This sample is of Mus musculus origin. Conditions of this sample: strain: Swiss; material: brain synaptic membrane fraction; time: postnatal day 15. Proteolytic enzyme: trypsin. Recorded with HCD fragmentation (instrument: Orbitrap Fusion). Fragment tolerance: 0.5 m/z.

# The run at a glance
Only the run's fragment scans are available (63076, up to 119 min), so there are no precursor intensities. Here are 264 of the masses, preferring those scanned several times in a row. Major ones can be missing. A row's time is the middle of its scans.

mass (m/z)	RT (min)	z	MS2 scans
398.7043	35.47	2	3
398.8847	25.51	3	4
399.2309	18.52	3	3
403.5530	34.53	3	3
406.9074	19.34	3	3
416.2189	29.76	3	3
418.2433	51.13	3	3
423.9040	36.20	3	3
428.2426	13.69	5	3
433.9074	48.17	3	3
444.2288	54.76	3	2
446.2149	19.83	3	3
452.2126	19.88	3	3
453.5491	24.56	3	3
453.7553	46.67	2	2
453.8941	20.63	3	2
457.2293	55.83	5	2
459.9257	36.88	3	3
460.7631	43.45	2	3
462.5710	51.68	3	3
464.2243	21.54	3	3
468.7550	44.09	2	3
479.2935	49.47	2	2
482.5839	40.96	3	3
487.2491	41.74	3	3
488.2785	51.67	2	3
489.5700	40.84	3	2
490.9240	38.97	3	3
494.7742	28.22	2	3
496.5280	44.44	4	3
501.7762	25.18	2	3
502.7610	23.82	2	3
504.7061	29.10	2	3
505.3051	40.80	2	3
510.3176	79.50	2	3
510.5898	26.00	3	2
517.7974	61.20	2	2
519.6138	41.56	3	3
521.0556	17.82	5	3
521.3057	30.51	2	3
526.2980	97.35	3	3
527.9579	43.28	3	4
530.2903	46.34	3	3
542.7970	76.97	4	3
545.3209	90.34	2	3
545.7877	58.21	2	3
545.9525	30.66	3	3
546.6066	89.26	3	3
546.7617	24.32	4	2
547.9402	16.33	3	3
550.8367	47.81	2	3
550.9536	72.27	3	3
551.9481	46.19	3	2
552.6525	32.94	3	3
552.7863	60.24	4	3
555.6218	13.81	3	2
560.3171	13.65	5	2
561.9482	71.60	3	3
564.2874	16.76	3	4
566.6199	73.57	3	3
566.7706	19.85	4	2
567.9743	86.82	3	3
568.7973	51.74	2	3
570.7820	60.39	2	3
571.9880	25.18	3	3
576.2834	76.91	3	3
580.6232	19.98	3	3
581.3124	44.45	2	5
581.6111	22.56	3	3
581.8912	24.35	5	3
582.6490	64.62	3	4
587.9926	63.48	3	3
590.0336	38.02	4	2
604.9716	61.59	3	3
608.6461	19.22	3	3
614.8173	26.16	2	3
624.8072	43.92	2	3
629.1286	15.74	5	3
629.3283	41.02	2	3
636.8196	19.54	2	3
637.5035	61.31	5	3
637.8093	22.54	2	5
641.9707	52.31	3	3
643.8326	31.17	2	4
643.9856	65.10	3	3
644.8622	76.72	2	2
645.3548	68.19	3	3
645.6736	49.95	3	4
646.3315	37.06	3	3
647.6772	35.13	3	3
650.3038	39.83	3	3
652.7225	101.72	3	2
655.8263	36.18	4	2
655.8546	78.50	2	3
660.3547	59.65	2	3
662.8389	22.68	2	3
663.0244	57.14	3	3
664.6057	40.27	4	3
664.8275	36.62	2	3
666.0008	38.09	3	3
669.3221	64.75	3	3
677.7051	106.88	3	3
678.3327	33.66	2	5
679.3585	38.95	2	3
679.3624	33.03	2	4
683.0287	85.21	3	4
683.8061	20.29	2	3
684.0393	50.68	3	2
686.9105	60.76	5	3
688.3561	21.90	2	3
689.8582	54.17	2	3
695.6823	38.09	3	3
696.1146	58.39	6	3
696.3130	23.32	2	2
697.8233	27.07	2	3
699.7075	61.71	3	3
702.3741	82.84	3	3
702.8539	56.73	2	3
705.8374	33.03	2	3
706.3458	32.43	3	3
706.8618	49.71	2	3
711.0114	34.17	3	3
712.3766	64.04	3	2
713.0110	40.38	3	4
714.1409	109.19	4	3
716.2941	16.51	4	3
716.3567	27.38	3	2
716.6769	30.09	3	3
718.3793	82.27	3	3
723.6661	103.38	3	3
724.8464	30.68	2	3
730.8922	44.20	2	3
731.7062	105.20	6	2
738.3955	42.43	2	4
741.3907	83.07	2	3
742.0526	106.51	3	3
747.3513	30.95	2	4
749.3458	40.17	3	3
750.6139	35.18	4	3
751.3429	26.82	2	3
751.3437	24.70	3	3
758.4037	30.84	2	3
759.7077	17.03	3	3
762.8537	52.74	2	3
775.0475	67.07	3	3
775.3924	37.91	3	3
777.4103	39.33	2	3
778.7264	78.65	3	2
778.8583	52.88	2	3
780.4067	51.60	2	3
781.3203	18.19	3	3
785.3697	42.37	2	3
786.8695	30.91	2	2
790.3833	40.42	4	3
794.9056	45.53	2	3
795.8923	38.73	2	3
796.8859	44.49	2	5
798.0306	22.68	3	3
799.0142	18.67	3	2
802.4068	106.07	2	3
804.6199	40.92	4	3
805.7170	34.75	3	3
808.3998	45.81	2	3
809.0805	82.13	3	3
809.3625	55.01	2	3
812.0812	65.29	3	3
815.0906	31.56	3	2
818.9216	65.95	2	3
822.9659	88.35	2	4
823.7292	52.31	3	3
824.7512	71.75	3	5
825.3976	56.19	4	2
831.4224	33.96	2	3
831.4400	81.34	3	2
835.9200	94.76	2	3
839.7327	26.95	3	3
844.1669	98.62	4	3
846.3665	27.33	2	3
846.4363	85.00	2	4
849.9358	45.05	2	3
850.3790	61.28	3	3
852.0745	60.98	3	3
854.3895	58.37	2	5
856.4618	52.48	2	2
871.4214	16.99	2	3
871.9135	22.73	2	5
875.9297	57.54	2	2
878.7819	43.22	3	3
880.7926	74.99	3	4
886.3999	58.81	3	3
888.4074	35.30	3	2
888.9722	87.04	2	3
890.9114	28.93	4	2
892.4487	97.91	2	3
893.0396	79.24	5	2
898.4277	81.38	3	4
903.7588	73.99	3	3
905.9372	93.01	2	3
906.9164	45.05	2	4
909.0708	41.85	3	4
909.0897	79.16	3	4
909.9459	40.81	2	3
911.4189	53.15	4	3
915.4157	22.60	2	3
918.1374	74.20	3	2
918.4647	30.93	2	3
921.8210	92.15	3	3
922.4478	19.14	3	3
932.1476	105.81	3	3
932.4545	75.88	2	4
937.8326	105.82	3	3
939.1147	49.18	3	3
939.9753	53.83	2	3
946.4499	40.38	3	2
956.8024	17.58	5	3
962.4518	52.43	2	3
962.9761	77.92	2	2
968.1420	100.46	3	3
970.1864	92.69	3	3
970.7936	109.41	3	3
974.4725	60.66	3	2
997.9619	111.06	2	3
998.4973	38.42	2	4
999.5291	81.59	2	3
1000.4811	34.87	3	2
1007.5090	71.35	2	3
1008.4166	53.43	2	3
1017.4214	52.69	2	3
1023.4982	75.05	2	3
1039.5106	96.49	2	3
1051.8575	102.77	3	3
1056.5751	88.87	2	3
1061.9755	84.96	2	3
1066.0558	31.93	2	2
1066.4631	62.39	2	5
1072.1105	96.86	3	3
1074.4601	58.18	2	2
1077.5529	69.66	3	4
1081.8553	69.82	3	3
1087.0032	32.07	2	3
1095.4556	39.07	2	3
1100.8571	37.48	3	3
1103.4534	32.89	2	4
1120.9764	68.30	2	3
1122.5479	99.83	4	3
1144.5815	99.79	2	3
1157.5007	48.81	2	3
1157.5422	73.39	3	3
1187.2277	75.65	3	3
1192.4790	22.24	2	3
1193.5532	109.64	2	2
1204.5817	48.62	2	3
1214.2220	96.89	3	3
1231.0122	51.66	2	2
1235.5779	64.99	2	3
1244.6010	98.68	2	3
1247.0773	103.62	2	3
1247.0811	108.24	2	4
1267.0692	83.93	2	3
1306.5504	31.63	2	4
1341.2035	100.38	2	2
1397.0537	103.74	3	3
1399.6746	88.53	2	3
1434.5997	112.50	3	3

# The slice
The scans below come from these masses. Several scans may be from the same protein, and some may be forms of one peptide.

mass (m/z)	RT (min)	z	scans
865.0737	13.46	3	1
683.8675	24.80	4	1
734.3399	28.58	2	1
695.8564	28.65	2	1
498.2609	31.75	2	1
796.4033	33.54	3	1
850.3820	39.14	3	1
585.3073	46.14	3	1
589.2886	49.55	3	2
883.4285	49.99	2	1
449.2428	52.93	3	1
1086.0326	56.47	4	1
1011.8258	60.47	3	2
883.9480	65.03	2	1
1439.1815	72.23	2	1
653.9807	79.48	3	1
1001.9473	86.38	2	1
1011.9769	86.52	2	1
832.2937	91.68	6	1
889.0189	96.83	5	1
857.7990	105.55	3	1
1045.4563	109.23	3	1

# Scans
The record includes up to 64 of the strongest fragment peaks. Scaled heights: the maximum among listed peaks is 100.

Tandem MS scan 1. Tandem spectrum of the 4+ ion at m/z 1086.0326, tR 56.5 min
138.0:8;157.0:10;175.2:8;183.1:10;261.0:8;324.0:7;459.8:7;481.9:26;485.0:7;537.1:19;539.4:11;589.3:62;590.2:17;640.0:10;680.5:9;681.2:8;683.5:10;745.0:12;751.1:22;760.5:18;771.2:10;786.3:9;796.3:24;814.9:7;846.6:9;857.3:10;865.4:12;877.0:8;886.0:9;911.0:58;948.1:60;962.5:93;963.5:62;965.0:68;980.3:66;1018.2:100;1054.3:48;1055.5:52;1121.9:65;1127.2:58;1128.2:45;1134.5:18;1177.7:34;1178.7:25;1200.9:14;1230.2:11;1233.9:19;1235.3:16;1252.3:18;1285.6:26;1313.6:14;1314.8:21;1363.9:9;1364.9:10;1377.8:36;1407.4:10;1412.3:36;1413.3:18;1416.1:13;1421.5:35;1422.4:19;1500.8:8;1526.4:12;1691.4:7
Peaks accounted for:
175.2: y_1
589.3: y_5
865.4: y_7
962.5: y_8
481.9: y_8^2
1177.7: y_10
1500.8: y_13
751.1: y_13^2
1200.9: y_22^2
640.0: b_12^2
760.5: b_14^2
796.3: b_15^2
1285.6: b_24^2
857.3: b_24^3
1313.6: b_25^2
1377.8: b_26^2
1421.5: b_27^2
948.1: b_27^3
980.3: b_28^3
1526.4: b_29^2
1018.2: b_29^3
1055.5: b_30^3
157.0: y_1-18
183.1: b_2-17
1054.3: b_20-18^2
1127.2: b_32^3 or b_21^2
590.2: y_5+i
963.5: y_8+i
1178.7: y_10+i
Assignment: AQQSTERDGAPHLQAPPRPSEDAEGQSPLLSQPYIPSTER
P(correct): 0.90
Source protein: Nuclear receptor-binding factor 2 (Nrbf2, Q8VCQ3)

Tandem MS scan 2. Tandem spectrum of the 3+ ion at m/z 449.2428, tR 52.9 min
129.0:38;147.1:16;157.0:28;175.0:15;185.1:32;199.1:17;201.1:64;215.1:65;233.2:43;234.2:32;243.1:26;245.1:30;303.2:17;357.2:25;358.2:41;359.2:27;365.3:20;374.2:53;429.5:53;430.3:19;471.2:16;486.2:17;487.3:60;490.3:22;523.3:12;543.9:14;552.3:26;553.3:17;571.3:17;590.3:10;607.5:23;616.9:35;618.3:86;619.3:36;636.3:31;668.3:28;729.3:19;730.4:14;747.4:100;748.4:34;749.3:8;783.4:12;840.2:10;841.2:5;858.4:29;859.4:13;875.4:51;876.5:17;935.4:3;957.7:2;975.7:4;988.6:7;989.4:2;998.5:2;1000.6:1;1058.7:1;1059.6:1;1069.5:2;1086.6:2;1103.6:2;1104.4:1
Peaks accounted for:
147.1: y_1
303.2: y_2
374.2: y_3
487.3: y_4
618.3: y_5
747.4: y_6
875.4: y_7
988.6: y_8
1103.6: y_9
552.3: y_9^2
616.9: y_10^2
243.1: b_2
358.2: b_3
471.2: b_4
129.0: y_1-18
357.2: y_3-17
729.3: y_6-18
858.4: y_7-17
1086.6: y_9-17
215.1: a_2
619.3: y_5+i
748.4: y_6+i
876.5: y_7+i
989.4: y_8+i
1104.4: y_9+i
Assignment: LEDLQEMLARK
P(correct): 0.99
Source protein: Kalirin (Kalrn, A2CG49)

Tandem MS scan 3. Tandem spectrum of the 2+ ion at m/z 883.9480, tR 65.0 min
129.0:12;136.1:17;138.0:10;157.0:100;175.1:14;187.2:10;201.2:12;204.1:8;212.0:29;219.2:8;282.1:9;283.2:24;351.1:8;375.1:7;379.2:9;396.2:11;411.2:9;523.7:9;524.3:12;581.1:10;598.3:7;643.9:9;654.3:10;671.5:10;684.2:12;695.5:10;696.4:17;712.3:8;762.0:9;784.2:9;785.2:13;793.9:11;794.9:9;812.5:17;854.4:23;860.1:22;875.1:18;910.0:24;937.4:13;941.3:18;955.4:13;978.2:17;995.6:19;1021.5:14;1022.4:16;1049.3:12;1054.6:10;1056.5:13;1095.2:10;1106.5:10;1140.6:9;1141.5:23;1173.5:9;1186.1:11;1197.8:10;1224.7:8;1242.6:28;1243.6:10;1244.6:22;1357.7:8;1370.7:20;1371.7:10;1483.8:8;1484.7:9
Peaks accounted for:
175.1: y_1
654.3: y_6
854.4: y_8
941.3: y_9
1054.6: y_10
1141.5: y_11
1242.6: y_12
1370.7: y_13
1483.8: y_14
212.0: b_2
283.2: b_3
396.2: b_4
524.3: b_5
712.3: b_7
157.0: y_1-18
375.1: y_3-18
1224.7: y_12-18
379.2: b_4-17
1243.6: y_12+i
1371.7: y_13+i
1484.7: y_14+i
Assignment: NPALQTSLSSLSSSMSR at M+1
P(correct): 0.90
Source protein: Palmitoyltransferase ZDHHC8 (Zdhhc8, Q5Y5T5)

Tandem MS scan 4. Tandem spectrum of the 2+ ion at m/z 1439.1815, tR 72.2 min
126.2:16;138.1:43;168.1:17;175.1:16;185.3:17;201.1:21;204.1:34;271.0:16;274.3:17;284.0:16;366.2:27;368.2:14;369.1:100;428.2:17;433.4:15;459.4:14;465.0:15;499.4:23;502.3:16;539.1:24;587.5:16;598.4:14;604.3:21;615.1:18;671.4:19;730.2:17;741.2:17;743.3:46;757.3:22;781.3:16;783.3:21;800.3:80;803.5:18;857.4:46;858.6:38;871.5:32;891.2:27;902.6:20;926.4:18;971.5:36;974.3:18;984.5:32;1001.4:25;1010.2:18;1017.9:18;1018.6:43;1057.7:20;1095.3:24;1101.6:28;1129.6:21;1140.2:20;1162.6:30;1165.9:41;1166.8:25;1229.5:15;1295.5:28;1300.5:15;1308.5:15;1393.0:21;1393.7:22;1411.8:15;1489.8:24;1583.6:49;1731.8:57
Peaks accounted for:
175.1: y_1
369.1: y_3
743.3: y_7
857.4: y_9
1101.6: y_11
1229.5: y_12
1731.8: y_16
615.1: b_5
871.5: b_8
1018.6: b_9
598.4: b_5-17
1001.4: b_9-17
1129.6: b_10-17
783.3: b_7-17 or y_8-17
800.3: b_7 or y_8
Assignment: MIQNQNAAFQPNQYQMLGGPGGYPPR
P(correct): 0.90
Source protein: 5'-3' exoribonuclease 2 (Xrn2, Q9DBR1)

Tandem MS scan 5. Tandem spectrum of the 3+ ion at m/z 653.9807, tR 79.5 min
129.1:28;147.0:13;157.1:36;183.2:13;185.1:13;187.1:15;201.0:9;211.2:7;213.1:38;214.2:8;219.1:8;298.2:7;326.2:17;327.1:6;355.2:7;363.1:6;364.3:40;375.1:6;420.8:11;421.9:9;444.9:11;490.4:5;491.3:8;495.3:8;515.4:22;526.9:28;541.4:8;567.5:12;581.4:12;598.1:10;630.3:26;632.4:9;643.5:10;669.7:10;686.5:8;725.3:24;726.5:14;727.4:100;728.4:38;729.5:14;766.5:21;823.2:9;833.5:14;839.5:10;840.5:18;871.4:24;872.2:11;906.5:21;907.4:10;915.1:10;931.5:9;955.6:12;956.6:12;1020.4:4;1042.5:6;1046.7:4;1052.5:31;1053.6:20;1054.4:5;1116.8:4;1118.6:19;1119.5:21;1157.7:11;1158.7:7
Peaks accounted for:
363.1: y_3
491.3: y_4
725.3: y_6
1042.5: y_9
1157.7: y_10
643.5: y_11^2
766.5: y_13^2
823.2: y_14^2
871.4: y_15^2
915.1: y_16^2
219.1: b_2
157.1: y_1-18
201.0: b_2-18
298.2: b_3-18
726.5: y_6+i
1158.7: y_10+i
Assignment: MSPLDMKDGFLSFQTSR
P(correct): 0.99
Source protein: Trafficking protein particle complex subunit 1 (Trappc1, Q5NCF2)

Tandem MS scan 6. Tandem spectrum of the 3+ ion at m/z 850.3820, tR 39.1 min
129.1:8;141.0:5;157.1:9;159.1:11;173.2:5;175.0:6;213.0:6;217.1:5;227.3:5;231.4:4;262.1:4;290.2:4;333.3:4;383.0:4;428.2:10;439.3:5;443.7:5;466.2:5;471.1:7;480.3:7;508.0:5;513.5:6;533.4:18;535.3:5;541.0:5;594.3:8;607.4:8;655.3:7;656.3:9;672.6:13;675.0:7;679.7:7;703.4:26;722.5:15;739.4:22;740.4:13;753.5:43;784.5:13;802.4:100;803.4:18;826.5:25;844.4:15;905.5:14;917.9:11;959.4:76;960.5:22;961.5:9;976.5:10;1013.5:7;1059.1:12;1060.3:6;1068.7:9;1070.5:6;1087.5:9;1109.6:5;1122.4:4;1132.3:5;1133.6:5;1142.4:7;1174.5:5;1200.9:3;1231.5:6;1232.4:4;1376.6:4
Peaks accounted for:
175.0: y_1
262.1: y_2
333.3: y_3
533.4: y_5
959.4: y_9
480.3: y_9^2
1087.5: y_10
1174.5: y_11
428.2: b_4
466.2: b_9^2
1231.5: b_12
157.1: y_1-18
1070.5: y_10-17
655.3: b_6-17
607.4: b_12-18^2
129.1: a_1
960.5: y_9+i
1232.4: b_12+i
Assignment: RDGVEDGDSQGDGSSQPDTISIASR
P(correct): 0.99
Source protein: Kalirin (Kalrn, A2CG49)

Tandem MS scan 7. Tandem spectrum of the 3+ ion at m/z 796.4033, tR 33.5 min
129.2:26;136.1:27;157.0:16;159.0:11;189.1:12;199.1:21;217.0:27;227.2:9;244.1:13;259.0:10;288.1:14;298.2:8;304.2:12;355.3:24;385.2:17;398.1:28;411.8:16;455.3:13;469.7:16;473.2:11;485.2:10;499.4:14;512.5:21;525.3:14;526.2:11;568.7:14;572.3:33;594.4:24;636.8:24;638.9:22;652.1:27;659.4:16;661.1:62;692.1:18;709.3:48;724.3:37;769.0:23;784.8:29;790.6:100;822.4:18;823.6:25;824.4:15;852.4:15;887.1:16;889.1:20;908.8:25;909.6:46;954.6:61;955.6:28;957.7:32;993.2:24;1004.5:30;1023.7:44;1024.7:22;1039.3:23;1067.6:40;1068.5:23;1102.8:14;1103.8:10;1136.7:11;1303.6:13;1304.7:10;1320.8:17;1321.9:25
Peaks accounted for:
244.1: y_2
398.1: y_4
485.2: y_5
572.3: y_6
709.3: y_7
355.3: y_7^2
822.4: y_8
411.8: y_8^2
909.6: y_9
455.3: y_9^2
1023.7: y_10
1136.7: y_11
568.7: y_11^2
1320.8: y_13
661.1: y_13^2
889.1: y_17^2
957.7: y_18^2
638.9: y_18^3
993.2: y_19^2
217.0: b_2
304.2: b_3
724.3: b_7
852.4: b_8
1067.6: b_10
1303.6: y_13-17
823.6: y_16-18^2
385.2: b_4-18
189.1: a_2
790.6: precursor-18^3
1024.7: y_10+i
1068.5: b_10+i
1304.7: y_13-17+i
Assignment: SESVAHLQSQPSLNSIHSSPGPK
P(correct): 0.99
Source protein: Kalirin (Kalrn, A2CG49)

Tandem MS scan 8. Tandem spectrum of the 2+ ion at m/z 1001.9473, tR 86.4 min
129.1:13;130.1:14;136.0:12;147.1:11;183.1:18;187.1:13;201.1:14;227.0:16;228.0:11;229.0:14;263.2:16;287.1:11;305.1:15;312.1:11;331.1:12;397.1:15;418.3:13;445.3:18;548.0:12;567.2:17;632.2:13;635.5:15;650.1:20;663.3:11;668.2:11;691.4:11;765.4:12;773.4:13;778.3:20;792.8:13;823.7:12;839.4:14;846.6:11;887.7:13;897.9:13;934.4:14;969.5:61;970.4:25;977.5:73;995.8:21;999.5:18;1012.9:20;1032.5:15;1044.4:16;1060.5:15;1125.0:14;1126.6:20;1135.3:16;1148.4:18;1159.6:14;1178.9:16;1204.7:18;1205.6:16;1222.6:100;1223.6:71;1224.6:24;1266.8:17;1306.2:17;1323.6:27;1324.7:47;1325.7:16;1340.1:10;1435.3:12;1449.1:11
Peaks accounted for:
147.1: y_1
331.1: y_3
445.3: y_4
691.4: y_6
1222.6: y_11
1323.6: y_12
263.2: b_2
567.2: b_5
129.1: y_1-18
130.1: y_1-17
201.1: y_2-17
663.3: b_6-17
1148.4: b_11-17
1223.6: y_11+i
Assignment: FDSNCITPGTEFMDNLAK
P(correct): 0.90
Source protein: 5'-3' exoribonuclease 2 (Xrn2, Q9DBR1)

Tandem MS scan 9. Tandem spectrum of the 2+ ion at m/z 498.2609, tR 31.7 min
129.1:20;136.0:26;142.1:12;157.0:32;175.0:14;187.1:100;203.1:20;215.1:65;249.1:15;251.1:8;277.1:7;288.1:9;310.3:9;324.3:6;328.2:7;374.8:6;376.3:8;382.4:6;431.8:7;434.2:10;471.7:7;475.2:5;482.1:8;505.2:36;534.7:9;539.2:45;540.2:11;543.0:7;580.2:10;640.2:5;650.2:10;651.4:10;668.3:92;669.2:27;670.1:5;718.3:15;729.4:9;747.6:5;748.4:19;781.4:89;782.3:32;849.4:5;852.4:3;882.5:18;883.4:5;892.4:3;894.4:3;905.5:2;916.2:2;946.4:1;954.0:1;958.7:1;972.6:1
Peaks accounted for:
175.0: y_1
482.1: y_4
539.2: y_5
668.3: y_6
781.4: y_7
882.5: y_8
215.1: b_2
328.2: b_3
157.0: y_1-18
650.2: y_6-18
651.4: y_6-17
310.3: b_3-18
640.2: b_7-18
187.1: a_2
136.0: imm. Y
540.2: y_5+i
669.2: y_6+i
782.3: y_7+i
883.4: y_8+i
Assignment: LTLEGGSYR
P(correct): 0.99
Source protein: Kalirin (Kalrn, A2CG49)

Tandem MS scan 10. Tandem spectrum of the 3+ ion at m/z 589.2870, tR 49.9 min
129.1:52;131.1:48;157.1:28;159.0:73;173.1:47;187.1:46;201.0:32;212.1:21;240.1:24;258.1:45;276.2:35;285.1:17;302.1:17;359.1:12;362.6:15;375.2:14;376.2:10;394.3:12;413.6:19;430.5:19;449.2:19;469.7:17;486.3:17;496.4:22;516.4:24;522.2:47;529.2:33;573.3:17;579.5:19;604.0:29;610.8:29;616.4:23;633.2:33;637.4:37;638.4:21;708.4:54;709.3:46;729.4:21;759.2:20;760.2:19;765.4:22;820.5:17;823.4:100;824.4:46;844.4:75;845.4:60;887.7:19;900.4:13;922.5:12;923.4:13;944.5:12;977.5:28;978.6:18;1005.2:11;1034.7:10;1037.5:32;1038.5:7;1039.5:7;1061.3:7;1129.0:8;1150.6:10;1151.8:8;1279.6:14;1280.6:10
Peaks accounted for:
276.2: y_2
375.2: y_3
522.2: y_4
637.4: y_5
708.4: y_6
823.4: y_7
922.5: y_8
1037.5: y_9
1150.6: y_10
1279.6: y_11
159.0: b_2
359.1: b_4
616.4: b_6
729.4: b_7
844.4: b_8
129.1: y_1-18
258.1: y_2-18
212.1: b_3-18
131.1: a_2
824.4: y_7+i
1038.5: y_9+i
1151.8: y_10+i
1280.6: y_11+i
Assignment: GTAEKELDVDADFVEK
P(correct): 0.99
Source protein: Nuclear receptor-binding factor 2 (Nrbf2, Q8VCQ3)

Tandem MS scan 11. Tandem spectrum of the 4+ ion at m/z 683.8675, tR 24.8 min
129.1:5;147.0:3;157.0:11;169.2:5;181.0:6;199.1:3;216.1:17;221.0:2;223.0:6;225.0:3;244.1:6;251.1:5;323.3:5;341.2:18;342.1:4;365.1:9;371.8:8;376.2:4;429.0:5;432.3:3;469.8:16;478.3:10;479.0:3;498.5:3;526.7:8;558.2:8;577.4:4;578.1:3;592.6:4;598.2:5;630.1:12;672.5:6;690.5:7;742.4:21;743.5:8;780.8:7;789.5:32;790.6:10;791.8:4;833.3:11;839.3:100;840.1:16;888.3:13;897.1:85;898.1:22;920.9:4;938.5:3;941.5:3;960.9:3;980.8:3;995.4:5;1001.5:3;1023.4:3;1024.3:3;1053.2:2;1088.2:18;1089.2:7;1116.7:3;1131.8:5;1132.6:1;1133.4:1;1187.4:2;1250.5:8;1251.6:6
Peaks accounted for:
147.0: y_1
244.1: y_2
341.2: y_3
598.2: y_5
742.4: y_7
371.8: y_7^2
938.5: y_9
469.8: y_9^2
498.5: y_10^2
920.9: y_18^2
839.3: y_24^3
216.1: b_2
157.0: b_3^2
897.1: b_17^2
1023.4: b_20^2
1131.8: b_22^2
129.1: y_1-18
199.1: b_2-17
888.3: b_17-18^2 or b_17-17^2
743.5: y_7+i
Assignment: SQPPRVPQASPRPYSSGPVGSEKPPK at M+2
P(correct): 0.90
Source protein: Kalirin (Kalrn, A2CG49)

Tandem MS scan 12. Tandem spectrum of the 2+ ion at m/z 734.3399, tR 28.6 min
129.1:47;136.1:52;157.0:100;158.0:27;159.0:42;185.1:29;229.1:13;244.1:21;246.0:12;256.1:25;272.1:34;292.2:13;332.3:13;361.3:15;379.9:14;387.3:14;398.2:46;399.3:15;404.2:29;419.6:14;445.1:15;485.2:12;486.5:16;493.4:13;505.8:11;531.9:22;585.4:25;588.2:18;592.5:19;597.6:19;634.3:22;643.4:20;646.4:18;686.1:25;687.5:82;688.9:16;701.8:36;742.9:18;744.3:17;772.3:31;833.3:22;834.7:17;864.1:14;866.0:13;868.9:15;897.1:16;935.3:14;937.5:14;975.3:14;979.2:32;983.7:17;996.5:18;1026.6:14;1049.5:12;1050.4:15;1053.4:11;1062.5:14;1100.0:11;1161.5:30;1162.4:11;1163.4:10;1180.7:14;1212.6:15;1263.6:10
Peaks accounted for:
244.1: y_2
398.2: y_4
485.2: y_5
643.4: y_7
772.3: y_8
935.3: y_9
1049.5: y_10
1212.6: y_11
185.1: b_2
256.1: b_3
129.1: y_1-18
1053.4: b_10-17
157.0: a_2
136.1: imm. Y
399.3: y_4+i
Assignment: SPAYNYESASPGPK
P(correct): 0.99
Source protein: Protein SLX4IP (Slx4ip, Q9D7Y9)

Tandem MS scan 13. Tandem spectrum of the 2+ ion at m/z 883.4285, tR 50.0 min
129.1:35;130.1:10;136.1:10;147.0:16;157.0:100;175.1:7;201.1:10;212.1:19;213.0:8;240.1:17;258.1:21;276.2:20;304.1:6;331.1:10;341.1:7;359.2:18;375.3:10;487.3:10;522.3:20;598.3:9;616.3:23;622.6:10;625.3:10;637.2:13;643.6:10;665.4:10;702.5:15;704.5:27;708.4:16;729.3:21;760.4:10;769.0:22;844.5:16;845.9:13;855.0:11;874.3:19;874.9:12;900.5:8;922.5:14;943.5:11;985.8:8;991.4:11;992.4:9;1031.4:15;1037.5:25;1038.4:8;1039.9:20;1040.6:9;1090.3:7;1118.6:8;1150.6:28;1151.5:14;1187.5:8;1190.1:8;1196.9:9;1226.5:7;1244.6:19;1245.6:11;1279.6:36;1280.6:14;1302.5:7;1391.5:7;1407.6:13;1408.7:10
Same neutral mass as scan 10, at another charge and at about the same time. The peaks in common include that scan's y_2, y_3, y_4, y_6, y_8, y_9, y_10 and y_11.
Peaks accounted for:
147.0: y_1
276.2: y_2
375.3: y_3
522.3: y_4
708.4: y_6
922.5: y_8
1037.5: y_9
1150.6: y_10
1279.6: y_11
1407.6: y_12
704.5: y_12^2
769.0: y_13^2
855.0: y_15^2
359.2: b_4
487.3: b_5
616.3: b_6
729.3: b_7
844.5: b_8
943.5: b_9
1244.6: b_12
1391.5: b_13
129.1: y_1-18
212.1: b_3-18
341.1: b_4-18
598.3: b_6-18
1040.6: b_10-18
1226.5: b_12-18
331.1: a_4
874.3: precursor-18^2
1038.4: y_9+i
1151.5: y_10+i
1245.6: b_12+i
1280.6: y_11+i
1408.7: y_12+i
Assignment: GTAEKELDVDADFVEK
P(correct): 0.99
Source protein: Nuclear receptor-binding factor 2 (Nrbf2, Q8VCQ3)

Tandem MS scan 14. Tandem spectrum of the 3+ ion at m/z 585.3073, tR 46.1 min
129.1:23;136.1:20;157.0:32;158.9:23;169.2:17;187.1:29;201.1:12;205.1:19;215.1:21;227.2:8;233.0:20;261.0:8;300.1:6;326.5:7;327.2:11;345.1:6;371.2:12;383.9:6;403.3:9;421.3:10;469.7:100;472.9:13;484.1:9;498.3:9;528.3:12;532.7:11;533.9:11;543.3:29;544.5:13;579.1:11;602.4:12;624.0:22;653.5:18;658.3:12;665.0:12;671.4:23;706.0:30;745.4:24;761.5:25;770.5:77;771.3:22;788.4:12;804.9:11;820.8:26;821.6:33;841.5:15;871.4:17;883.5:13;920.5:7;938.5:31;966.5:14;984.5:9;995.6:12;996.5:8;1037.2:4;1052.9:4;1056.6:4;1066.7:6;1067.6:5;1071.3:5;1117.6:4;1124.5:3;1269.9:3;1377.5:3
Peaks accounted for:
658.3: y_5
745.4: y_6
995.6: y_8
498.3: y_8^2
1066.7: y_9
706.0: y_12^2
770.5: y_13^2
820.8: y_14^2
215.1: b_2
157.0: y_1-18
528.3: y_4-17
841.5: y_7-17
653.5: y_11-18^2
761.5: y_13-18^2
671.4: b_6-17
371.2: b_7-18^2
187.1: a_2
403.3: a_4
996.5: y_8+i
1067.6: y_9+i
Assignment: LTESEQAHLSLELQR
P(correct): 0.99
Source protein: Nuclear receptor-binding factor 2 (Nrbf2, Q8VCQ3)

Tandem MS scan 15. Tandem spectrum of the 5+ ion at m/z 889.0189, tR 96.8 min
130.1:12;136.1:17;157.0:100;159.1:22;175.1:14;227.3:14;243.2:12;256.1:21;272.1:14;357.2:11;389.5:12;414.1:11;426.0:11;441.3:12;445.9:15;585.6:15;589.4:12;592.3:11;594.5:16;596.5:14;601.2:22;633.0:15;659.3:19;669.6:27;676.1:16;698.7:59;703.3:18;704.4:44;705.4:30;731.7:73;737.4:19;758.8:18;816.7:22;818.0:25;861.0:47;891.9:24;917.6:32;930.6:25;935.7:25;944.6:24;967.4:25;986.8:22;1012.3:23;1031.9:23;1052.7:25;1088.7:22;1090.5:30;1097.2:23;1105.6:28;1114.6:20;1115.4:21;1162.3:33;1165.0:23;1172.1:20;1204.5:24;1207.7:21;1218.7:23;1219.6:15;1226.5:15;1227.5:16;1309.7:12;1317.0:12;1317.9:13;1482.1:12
Peaks accounted for:
441.3: y_3
1090.5: y_8
1218.7: y_9
659.3: y_10^2
1165.0: y_19^2
592.3: b_11^2
1012.3: b_19^2
704.4: b_20^3
1105.6: b_21^2
1162.3: b_22^2
1226.5: b_23^2
818.0: b_23^3
157.0: y_1-18
256.1: b_3-18
703.3: b_7-17
175.1: y_1 or a_2
930.6: y_15^2 or b_26-18^3
1219.6: y_9+i
Assignment: DSAMSNNKTPHSSSISHIESVLQQLDDAQVQMEELFHER at M+3
P(correct): 0.45
Competing matches: DSAMSNNKTPHSSSISHIESVLQ(deam)QLDDAQVQMEELFHER at M+2 0.20; DSAMSNNKTPHSSSISHIESVLQQ(deam)LDDAQVQMEELFHER at M+2 0.15
Either deamidation, or the instrument picked a heavier isotope.
Source protein: Kalirin (Kalrn, A2CG49), if the peptide is right

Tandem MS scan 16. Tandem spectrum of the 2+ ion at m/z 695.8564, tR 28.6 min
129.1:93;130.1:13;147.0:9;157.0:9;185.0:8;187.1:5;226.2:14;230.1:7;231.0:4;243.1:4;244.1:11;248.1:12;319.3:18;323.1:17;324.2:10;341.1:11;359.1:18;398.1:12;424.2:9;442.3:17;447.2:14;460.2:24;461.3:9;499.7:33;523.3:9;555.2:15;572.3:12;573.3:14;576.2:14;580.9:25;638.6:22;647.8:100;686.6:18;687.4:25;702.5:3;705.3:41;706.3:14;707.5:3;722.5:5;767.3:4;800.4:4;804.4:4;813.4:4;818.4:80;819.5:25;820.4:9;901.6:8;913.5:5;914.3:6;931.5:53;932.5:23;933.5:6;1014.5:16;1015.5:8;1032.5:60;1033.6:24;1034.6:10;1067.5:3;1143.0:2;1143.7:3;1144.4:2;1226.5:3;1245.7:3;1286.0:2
Peaks accounted for:
147.0: y_1
248.1: y_2
319.3: y_3
447.2: y_4
576.2: y_5
705.3: y_6
818.4: y_7
931.5: y_8
1032.5: y_9
580.9: y_10^2
638.6: y_11^2
359.1: b_3
460.2: b_4
573.3: b_5
129.1: y_1-18
230.1: y_2-18
800.4: y_7-18
913.5: y_8-18
1014.5: y_9-18
341.1: b_3-18
442.3: b_4-18
555.2: b_5-18
1226.5: b_11-18
461.3: b_4+i
706.3: y_6+i
819.5: y_7+i
932.5: y_8+i
1033.6: y_9+i
Assignment: DDKTIIEEQATK
P(correct): 0.99
Source protein: Nuclear receptor-binding factor 2 (Nrbf2, Q8VCQ3)

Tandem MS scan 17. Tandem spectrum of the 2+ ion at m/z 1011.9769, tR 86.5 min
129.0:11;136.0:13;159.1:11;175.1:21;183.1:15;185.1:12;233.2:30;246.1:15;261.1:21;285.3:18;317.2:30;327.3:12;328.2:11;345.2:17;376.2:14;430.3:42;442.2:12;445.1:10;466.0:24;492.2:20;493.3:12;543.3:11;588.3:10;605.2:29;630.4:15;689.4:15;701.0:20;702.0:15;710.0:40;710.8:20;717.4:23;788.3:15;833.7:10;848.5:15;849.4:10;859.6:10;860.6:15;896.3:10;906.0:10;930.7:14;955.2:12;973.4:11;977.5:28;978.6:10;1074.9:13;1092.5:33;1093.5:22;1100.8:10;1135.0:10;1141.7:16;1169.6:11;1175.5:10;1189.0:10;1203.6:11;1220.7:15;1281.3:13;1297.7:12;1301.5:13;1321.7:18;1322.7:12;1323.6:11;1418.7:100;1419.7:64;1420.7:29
Peaks accounted for:
175.1: y_1
246.1: y_2
317.2: y_3
430.3: y_4
543.3: y_5
630.4: y_6
717.4: y_7
848.5: y_8
977.5: y_9
1092.5: y_10
1220.7: y_11
1321.7: y_12
1418.7: y_13
710.0: y_13^2
261.1: b_2
376.2: b_3
605.2: b_5
1175.5: b_10
1203.6: y_11-17
588.3: b_5-17
233.2: a_2
978.6: y_9+i
1093.5: y_10+i
1322.7: y_12+i
1419.7: y_13+i
Assignment: IFDNDPTQDEMSSLLAAR
P(correct): 0.99
Source protein: Kalirin (Kalrn, A2CG49)

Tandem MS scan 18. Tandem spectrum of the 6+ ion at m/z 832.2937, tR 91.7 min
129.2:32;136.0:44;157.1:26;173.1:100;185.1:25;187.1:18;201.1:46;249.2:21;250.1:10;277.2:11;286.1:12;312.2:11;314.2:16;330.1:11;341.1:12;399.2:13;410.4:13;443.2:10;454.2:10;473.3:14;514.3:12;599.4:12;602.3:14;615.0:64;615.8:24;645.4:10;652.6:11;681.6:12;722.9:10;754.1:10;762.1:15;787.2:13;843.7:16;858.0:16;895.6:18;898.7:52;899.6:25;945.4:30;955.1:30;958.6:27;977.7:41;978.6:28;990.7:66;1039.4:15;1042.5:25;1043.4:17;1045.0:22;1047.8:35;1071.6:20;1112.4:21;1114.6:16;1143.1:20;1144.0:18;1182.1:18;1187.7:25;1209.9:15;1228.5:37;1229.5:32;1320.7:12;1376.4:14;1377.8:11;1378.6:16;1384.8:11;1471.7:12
Peaks accounted for: none
Assignment: unknown

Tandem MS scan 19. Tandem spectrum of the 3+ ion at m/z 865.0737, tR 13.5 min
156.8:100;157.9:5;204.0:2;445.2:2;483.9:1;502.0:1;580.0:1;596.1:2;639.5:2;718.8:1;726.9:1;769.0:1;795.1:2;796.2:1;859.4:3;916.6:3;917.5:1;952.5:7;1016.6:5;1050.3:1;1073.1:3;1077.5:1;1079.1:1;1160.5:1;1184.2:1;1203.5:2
Peaks accounted for:
156.8: y_2^2
795.1: y_16^2
916.6: y_18^2
Assignment: TSSSSLQADQANNNAPGPRPGSGSHR
P(correct): 0.55
Source protein: Palmitoyltransferase ZDHHC8 (Zdhhc8, Q5Y5T5), if the peptide is right

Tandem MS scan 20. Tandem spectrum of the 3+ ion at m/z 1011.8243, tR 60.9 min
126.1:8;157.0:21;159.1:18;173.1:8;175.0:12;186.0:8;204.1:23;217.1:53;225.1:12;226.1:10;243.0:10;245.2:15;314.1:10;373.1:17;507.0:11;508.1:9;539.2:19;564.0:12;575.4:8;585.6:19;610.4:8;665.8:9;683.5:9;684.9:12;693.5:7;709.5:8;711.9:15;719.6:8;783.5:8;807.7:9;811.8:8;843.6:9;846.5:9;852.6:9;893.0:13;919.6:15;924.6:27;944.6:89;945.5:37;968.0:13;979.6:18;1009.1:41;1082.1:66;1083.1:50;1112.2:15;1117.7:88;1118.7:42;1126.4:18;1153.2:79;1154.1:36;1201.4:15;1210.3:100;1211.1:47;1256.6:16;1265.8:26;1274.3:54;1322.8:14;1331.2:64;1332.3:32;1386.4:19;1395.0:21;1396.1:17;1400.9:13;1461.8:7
Peaks accounted for:
175.0: y_1
1126.4: y_11
564.0: y_11^2
693.5: y_13^2
944.6: y_17^2
1082.1: y_19^2
1117.7: y_20^2
1153.2: y_21^2
1210.3: y_22^2
1274.3: y_23^2
1331.2: y_24^2
1395.0: y_25^2
245.2: b_2
373.1: b_3
314.1: y_2-17
783.5: b_7-17
217.1: a_2
Assignment: MIQNQNAAFQPNQYQMLGGPGGYPPRR
P(correct): 0.90
Source protein: 5'-3' exoribonuclease 2 (Xrn2, Q9DBR1)

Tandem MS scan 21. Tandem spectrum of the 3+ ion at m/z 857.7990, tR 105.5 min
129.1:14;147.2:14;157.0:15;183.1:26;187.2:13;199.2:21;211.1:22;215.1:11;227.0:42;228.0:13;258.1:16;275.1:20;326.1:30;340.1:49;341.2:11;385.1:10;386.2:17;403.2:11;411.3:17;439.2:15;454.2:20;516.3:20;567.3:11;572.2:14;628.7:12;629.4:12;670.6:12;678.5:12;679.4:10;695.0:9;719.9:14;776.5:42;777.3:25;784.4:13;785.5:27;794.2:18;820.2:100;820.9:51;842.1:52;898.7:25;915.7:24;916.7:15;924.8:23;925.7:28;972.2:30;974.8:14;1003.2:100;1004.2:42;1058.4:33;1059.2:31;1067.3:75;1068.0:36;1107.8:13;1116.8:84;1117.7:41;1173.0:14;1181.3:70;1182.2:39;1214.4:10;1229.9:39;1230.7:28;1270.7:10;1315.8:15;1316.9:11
Peaks accounted for:
147.2: y_1
275.1: y_2
403.2: y_3
516.3: y_4
629.4: y_5
776.5: y_6
1315.8: y_11
794.2: y_13^2
924.8: y_15^2
974.8: y_16^2
1003.2: y_17^2
1067.3: y_18^2
1116.8: y_19^2
1181.3: y_20^2
1229.9: y_21^2
820.2: y_21^3
211.1: b_2
340.1: b_3
439.2: b_4
567.3: b_5
628.7: b_11^2
785.5: b_14^2
842.1: b_15^2
898.7: b_16^2
972.2: b_17^2
129.1: y_1-18
258.1: y_2-17
385.1: y_3-18
386.2: y_3-17
1107.8: y_19-18^2
183.1: a_2
411.3: a_4
777.3: y_6+i
1316.9: y_11+i
Assignment: LPEVQGVFDRDPDTLLFLLQQK
P(correct): 0.99
Source protein: Nuclear receptor-binding factor 2 (Nrbf2, Q8VCQ3)

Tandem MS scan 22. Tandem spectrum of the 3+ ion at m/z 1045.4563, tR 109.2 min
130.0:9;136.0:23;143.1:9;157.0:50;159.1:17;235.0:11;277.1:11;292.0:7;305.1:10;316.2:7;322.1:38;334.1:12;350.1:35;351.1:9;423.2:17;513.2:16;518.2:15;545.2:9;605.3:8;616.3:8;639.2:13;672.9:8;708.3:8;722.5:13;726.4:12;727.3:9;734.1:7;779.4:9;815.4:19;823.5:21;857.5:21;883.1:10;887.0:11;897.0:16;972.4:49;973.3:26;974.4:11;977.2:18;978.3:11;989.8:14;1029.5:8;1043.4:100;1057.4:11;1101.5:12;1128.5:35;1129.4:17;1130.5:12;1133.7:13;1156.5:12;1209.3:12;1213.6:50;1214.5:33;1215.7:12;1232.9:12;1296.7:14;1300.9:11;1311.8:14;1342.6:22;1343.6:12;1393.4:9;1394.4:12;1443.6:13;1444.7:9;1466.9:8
Peaks accounted for:
423.2: y_3
639.2: y_5
726.4: y_6
857.5: y_7
972.4: y_8
1043.4: y_9
1156.5: y_10
1213.6: y_11
1342.6: y_12
1311.8: y_23^2
1393.4: y_24^2
350.1: b_2
513.2: b_3
1057.4: b_7
1128.5: b_8
1443.6: b_11
722.5: b_11^2
823.5: b_13^2
897.0: b_14^2
989.8: b_16^2
708.3: y_6-18
322.1: a_2
1029.5: a_7
136.0: imm. Y
159.1: imm. W
351.1: b_2+i
973.3: y_8+i
1129.4: b_8+i
1214.5: y_11+i
1343.6: y_12+i
1444.7: b_11+i
Assignment: WYYPFHYAPFASDFEGIADMSSEFEK
P(correct): 0.99
Source protein: 5'-3' exoribonuclease 2 (Xrn2, Q9DBR1)

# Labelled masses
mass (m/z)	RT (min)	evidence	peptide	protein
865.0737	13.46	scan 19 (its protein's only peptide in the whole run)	TSSSSLQADQANNNAPGPRPGSGSHR (uncertain)	Zdhhc8, if the peptide is right (rests on one peptide)
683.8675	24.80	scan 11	SQPPRVPQASPRPYSSGPVGSEKPPK at M+2	Kalrn
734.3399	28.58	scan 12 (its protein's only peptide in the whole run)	SPAYNYESASPGPK	Slx4ip (rests on one peptide)
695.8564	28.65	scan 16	DDKTIIEEQATK	Nrbf2
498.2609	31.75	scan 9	LTLEGGSYR	Kalrn
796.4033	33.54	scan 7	SESVAHLQSQPSLNSIHSSPGPK	Kalrn
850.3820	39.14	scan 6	RDGVEDGDSQGDGSSQPDTISIASR	Kalrn
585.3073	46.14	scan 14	LTESEQAHLSLELQR	Nrbf2
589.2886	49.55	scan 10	GTAEKELDVDADFVEK	Nrbf2
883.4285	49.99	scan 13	GTAEKELDVDADFVEK	Nrbf2
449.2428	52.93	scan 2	LEDLQEMLARK	Kalrn
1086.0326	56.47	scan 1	AQQSTERDGAPHLQAPPRPSEDAEGQSPLLSQPYIPSTER	Nrbf2
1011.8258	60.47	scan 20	MIQNQNAAFQPNQYQMLGGPGGYPPRR	Xrn2
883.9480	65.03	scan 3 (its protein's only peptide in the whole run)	NPALQTSLSSLSSSMSR at M+1	Zdhhc8 (rests on one peptide)
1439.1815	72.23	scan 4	MIQNQNAAFQPNQYQMLGGPGGYPPR	Xrn2
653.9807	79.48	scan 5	MSPLDMKDGFLSFQTSR	Trappc1
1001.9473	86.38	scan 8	FDSNCITPGTEFMDNLAK	Xrn2
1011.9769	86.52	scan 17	IFDNDPTQDEMSSLLAAR	Kalrn
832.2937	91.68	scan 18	unknown	-
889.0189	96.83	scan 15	DSAMSNNKTPHSSSISHIESVLQQLDDAQVQMEELFHER at M+3 (only a guess)	Kalrn, if the peptide is right
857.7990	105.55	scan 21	LPEVQGVFDRDPDTLLFLLQQK	Nrbf2
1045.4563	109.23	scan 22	WYYPFHYAPFASDFEGIADMSSEFEK	Xrn2

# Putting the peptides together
- Scans 1, 10, 13, 14, 16 and 21: 5 peptides of Nuclear receptor-binding factor 2 (Nrbf2, Q8VCQ3). These scans cover residues 47-61, 86-125, 127-148, 163-174 and 209-224 of its 287 residues.
- Scans 2, 6, 7, 9, 11 and 17: 6 peptides of Kalirin (Kalrn, A2CG49). These scans cover residues 186-196, 1582-1606, 1711-1733, 1817-1834, 1858-1866 and 2224-2249 of its 2964 residues. Scan 15 may belong here too.
- Scans 4, 8, 20 and 22: 4 peptides of 5'-3' exoribonuclease 2 (Xrn2, Q9DBR1). These scans cover residues 155-172, 562-587 and 896-922 of its 951 residues.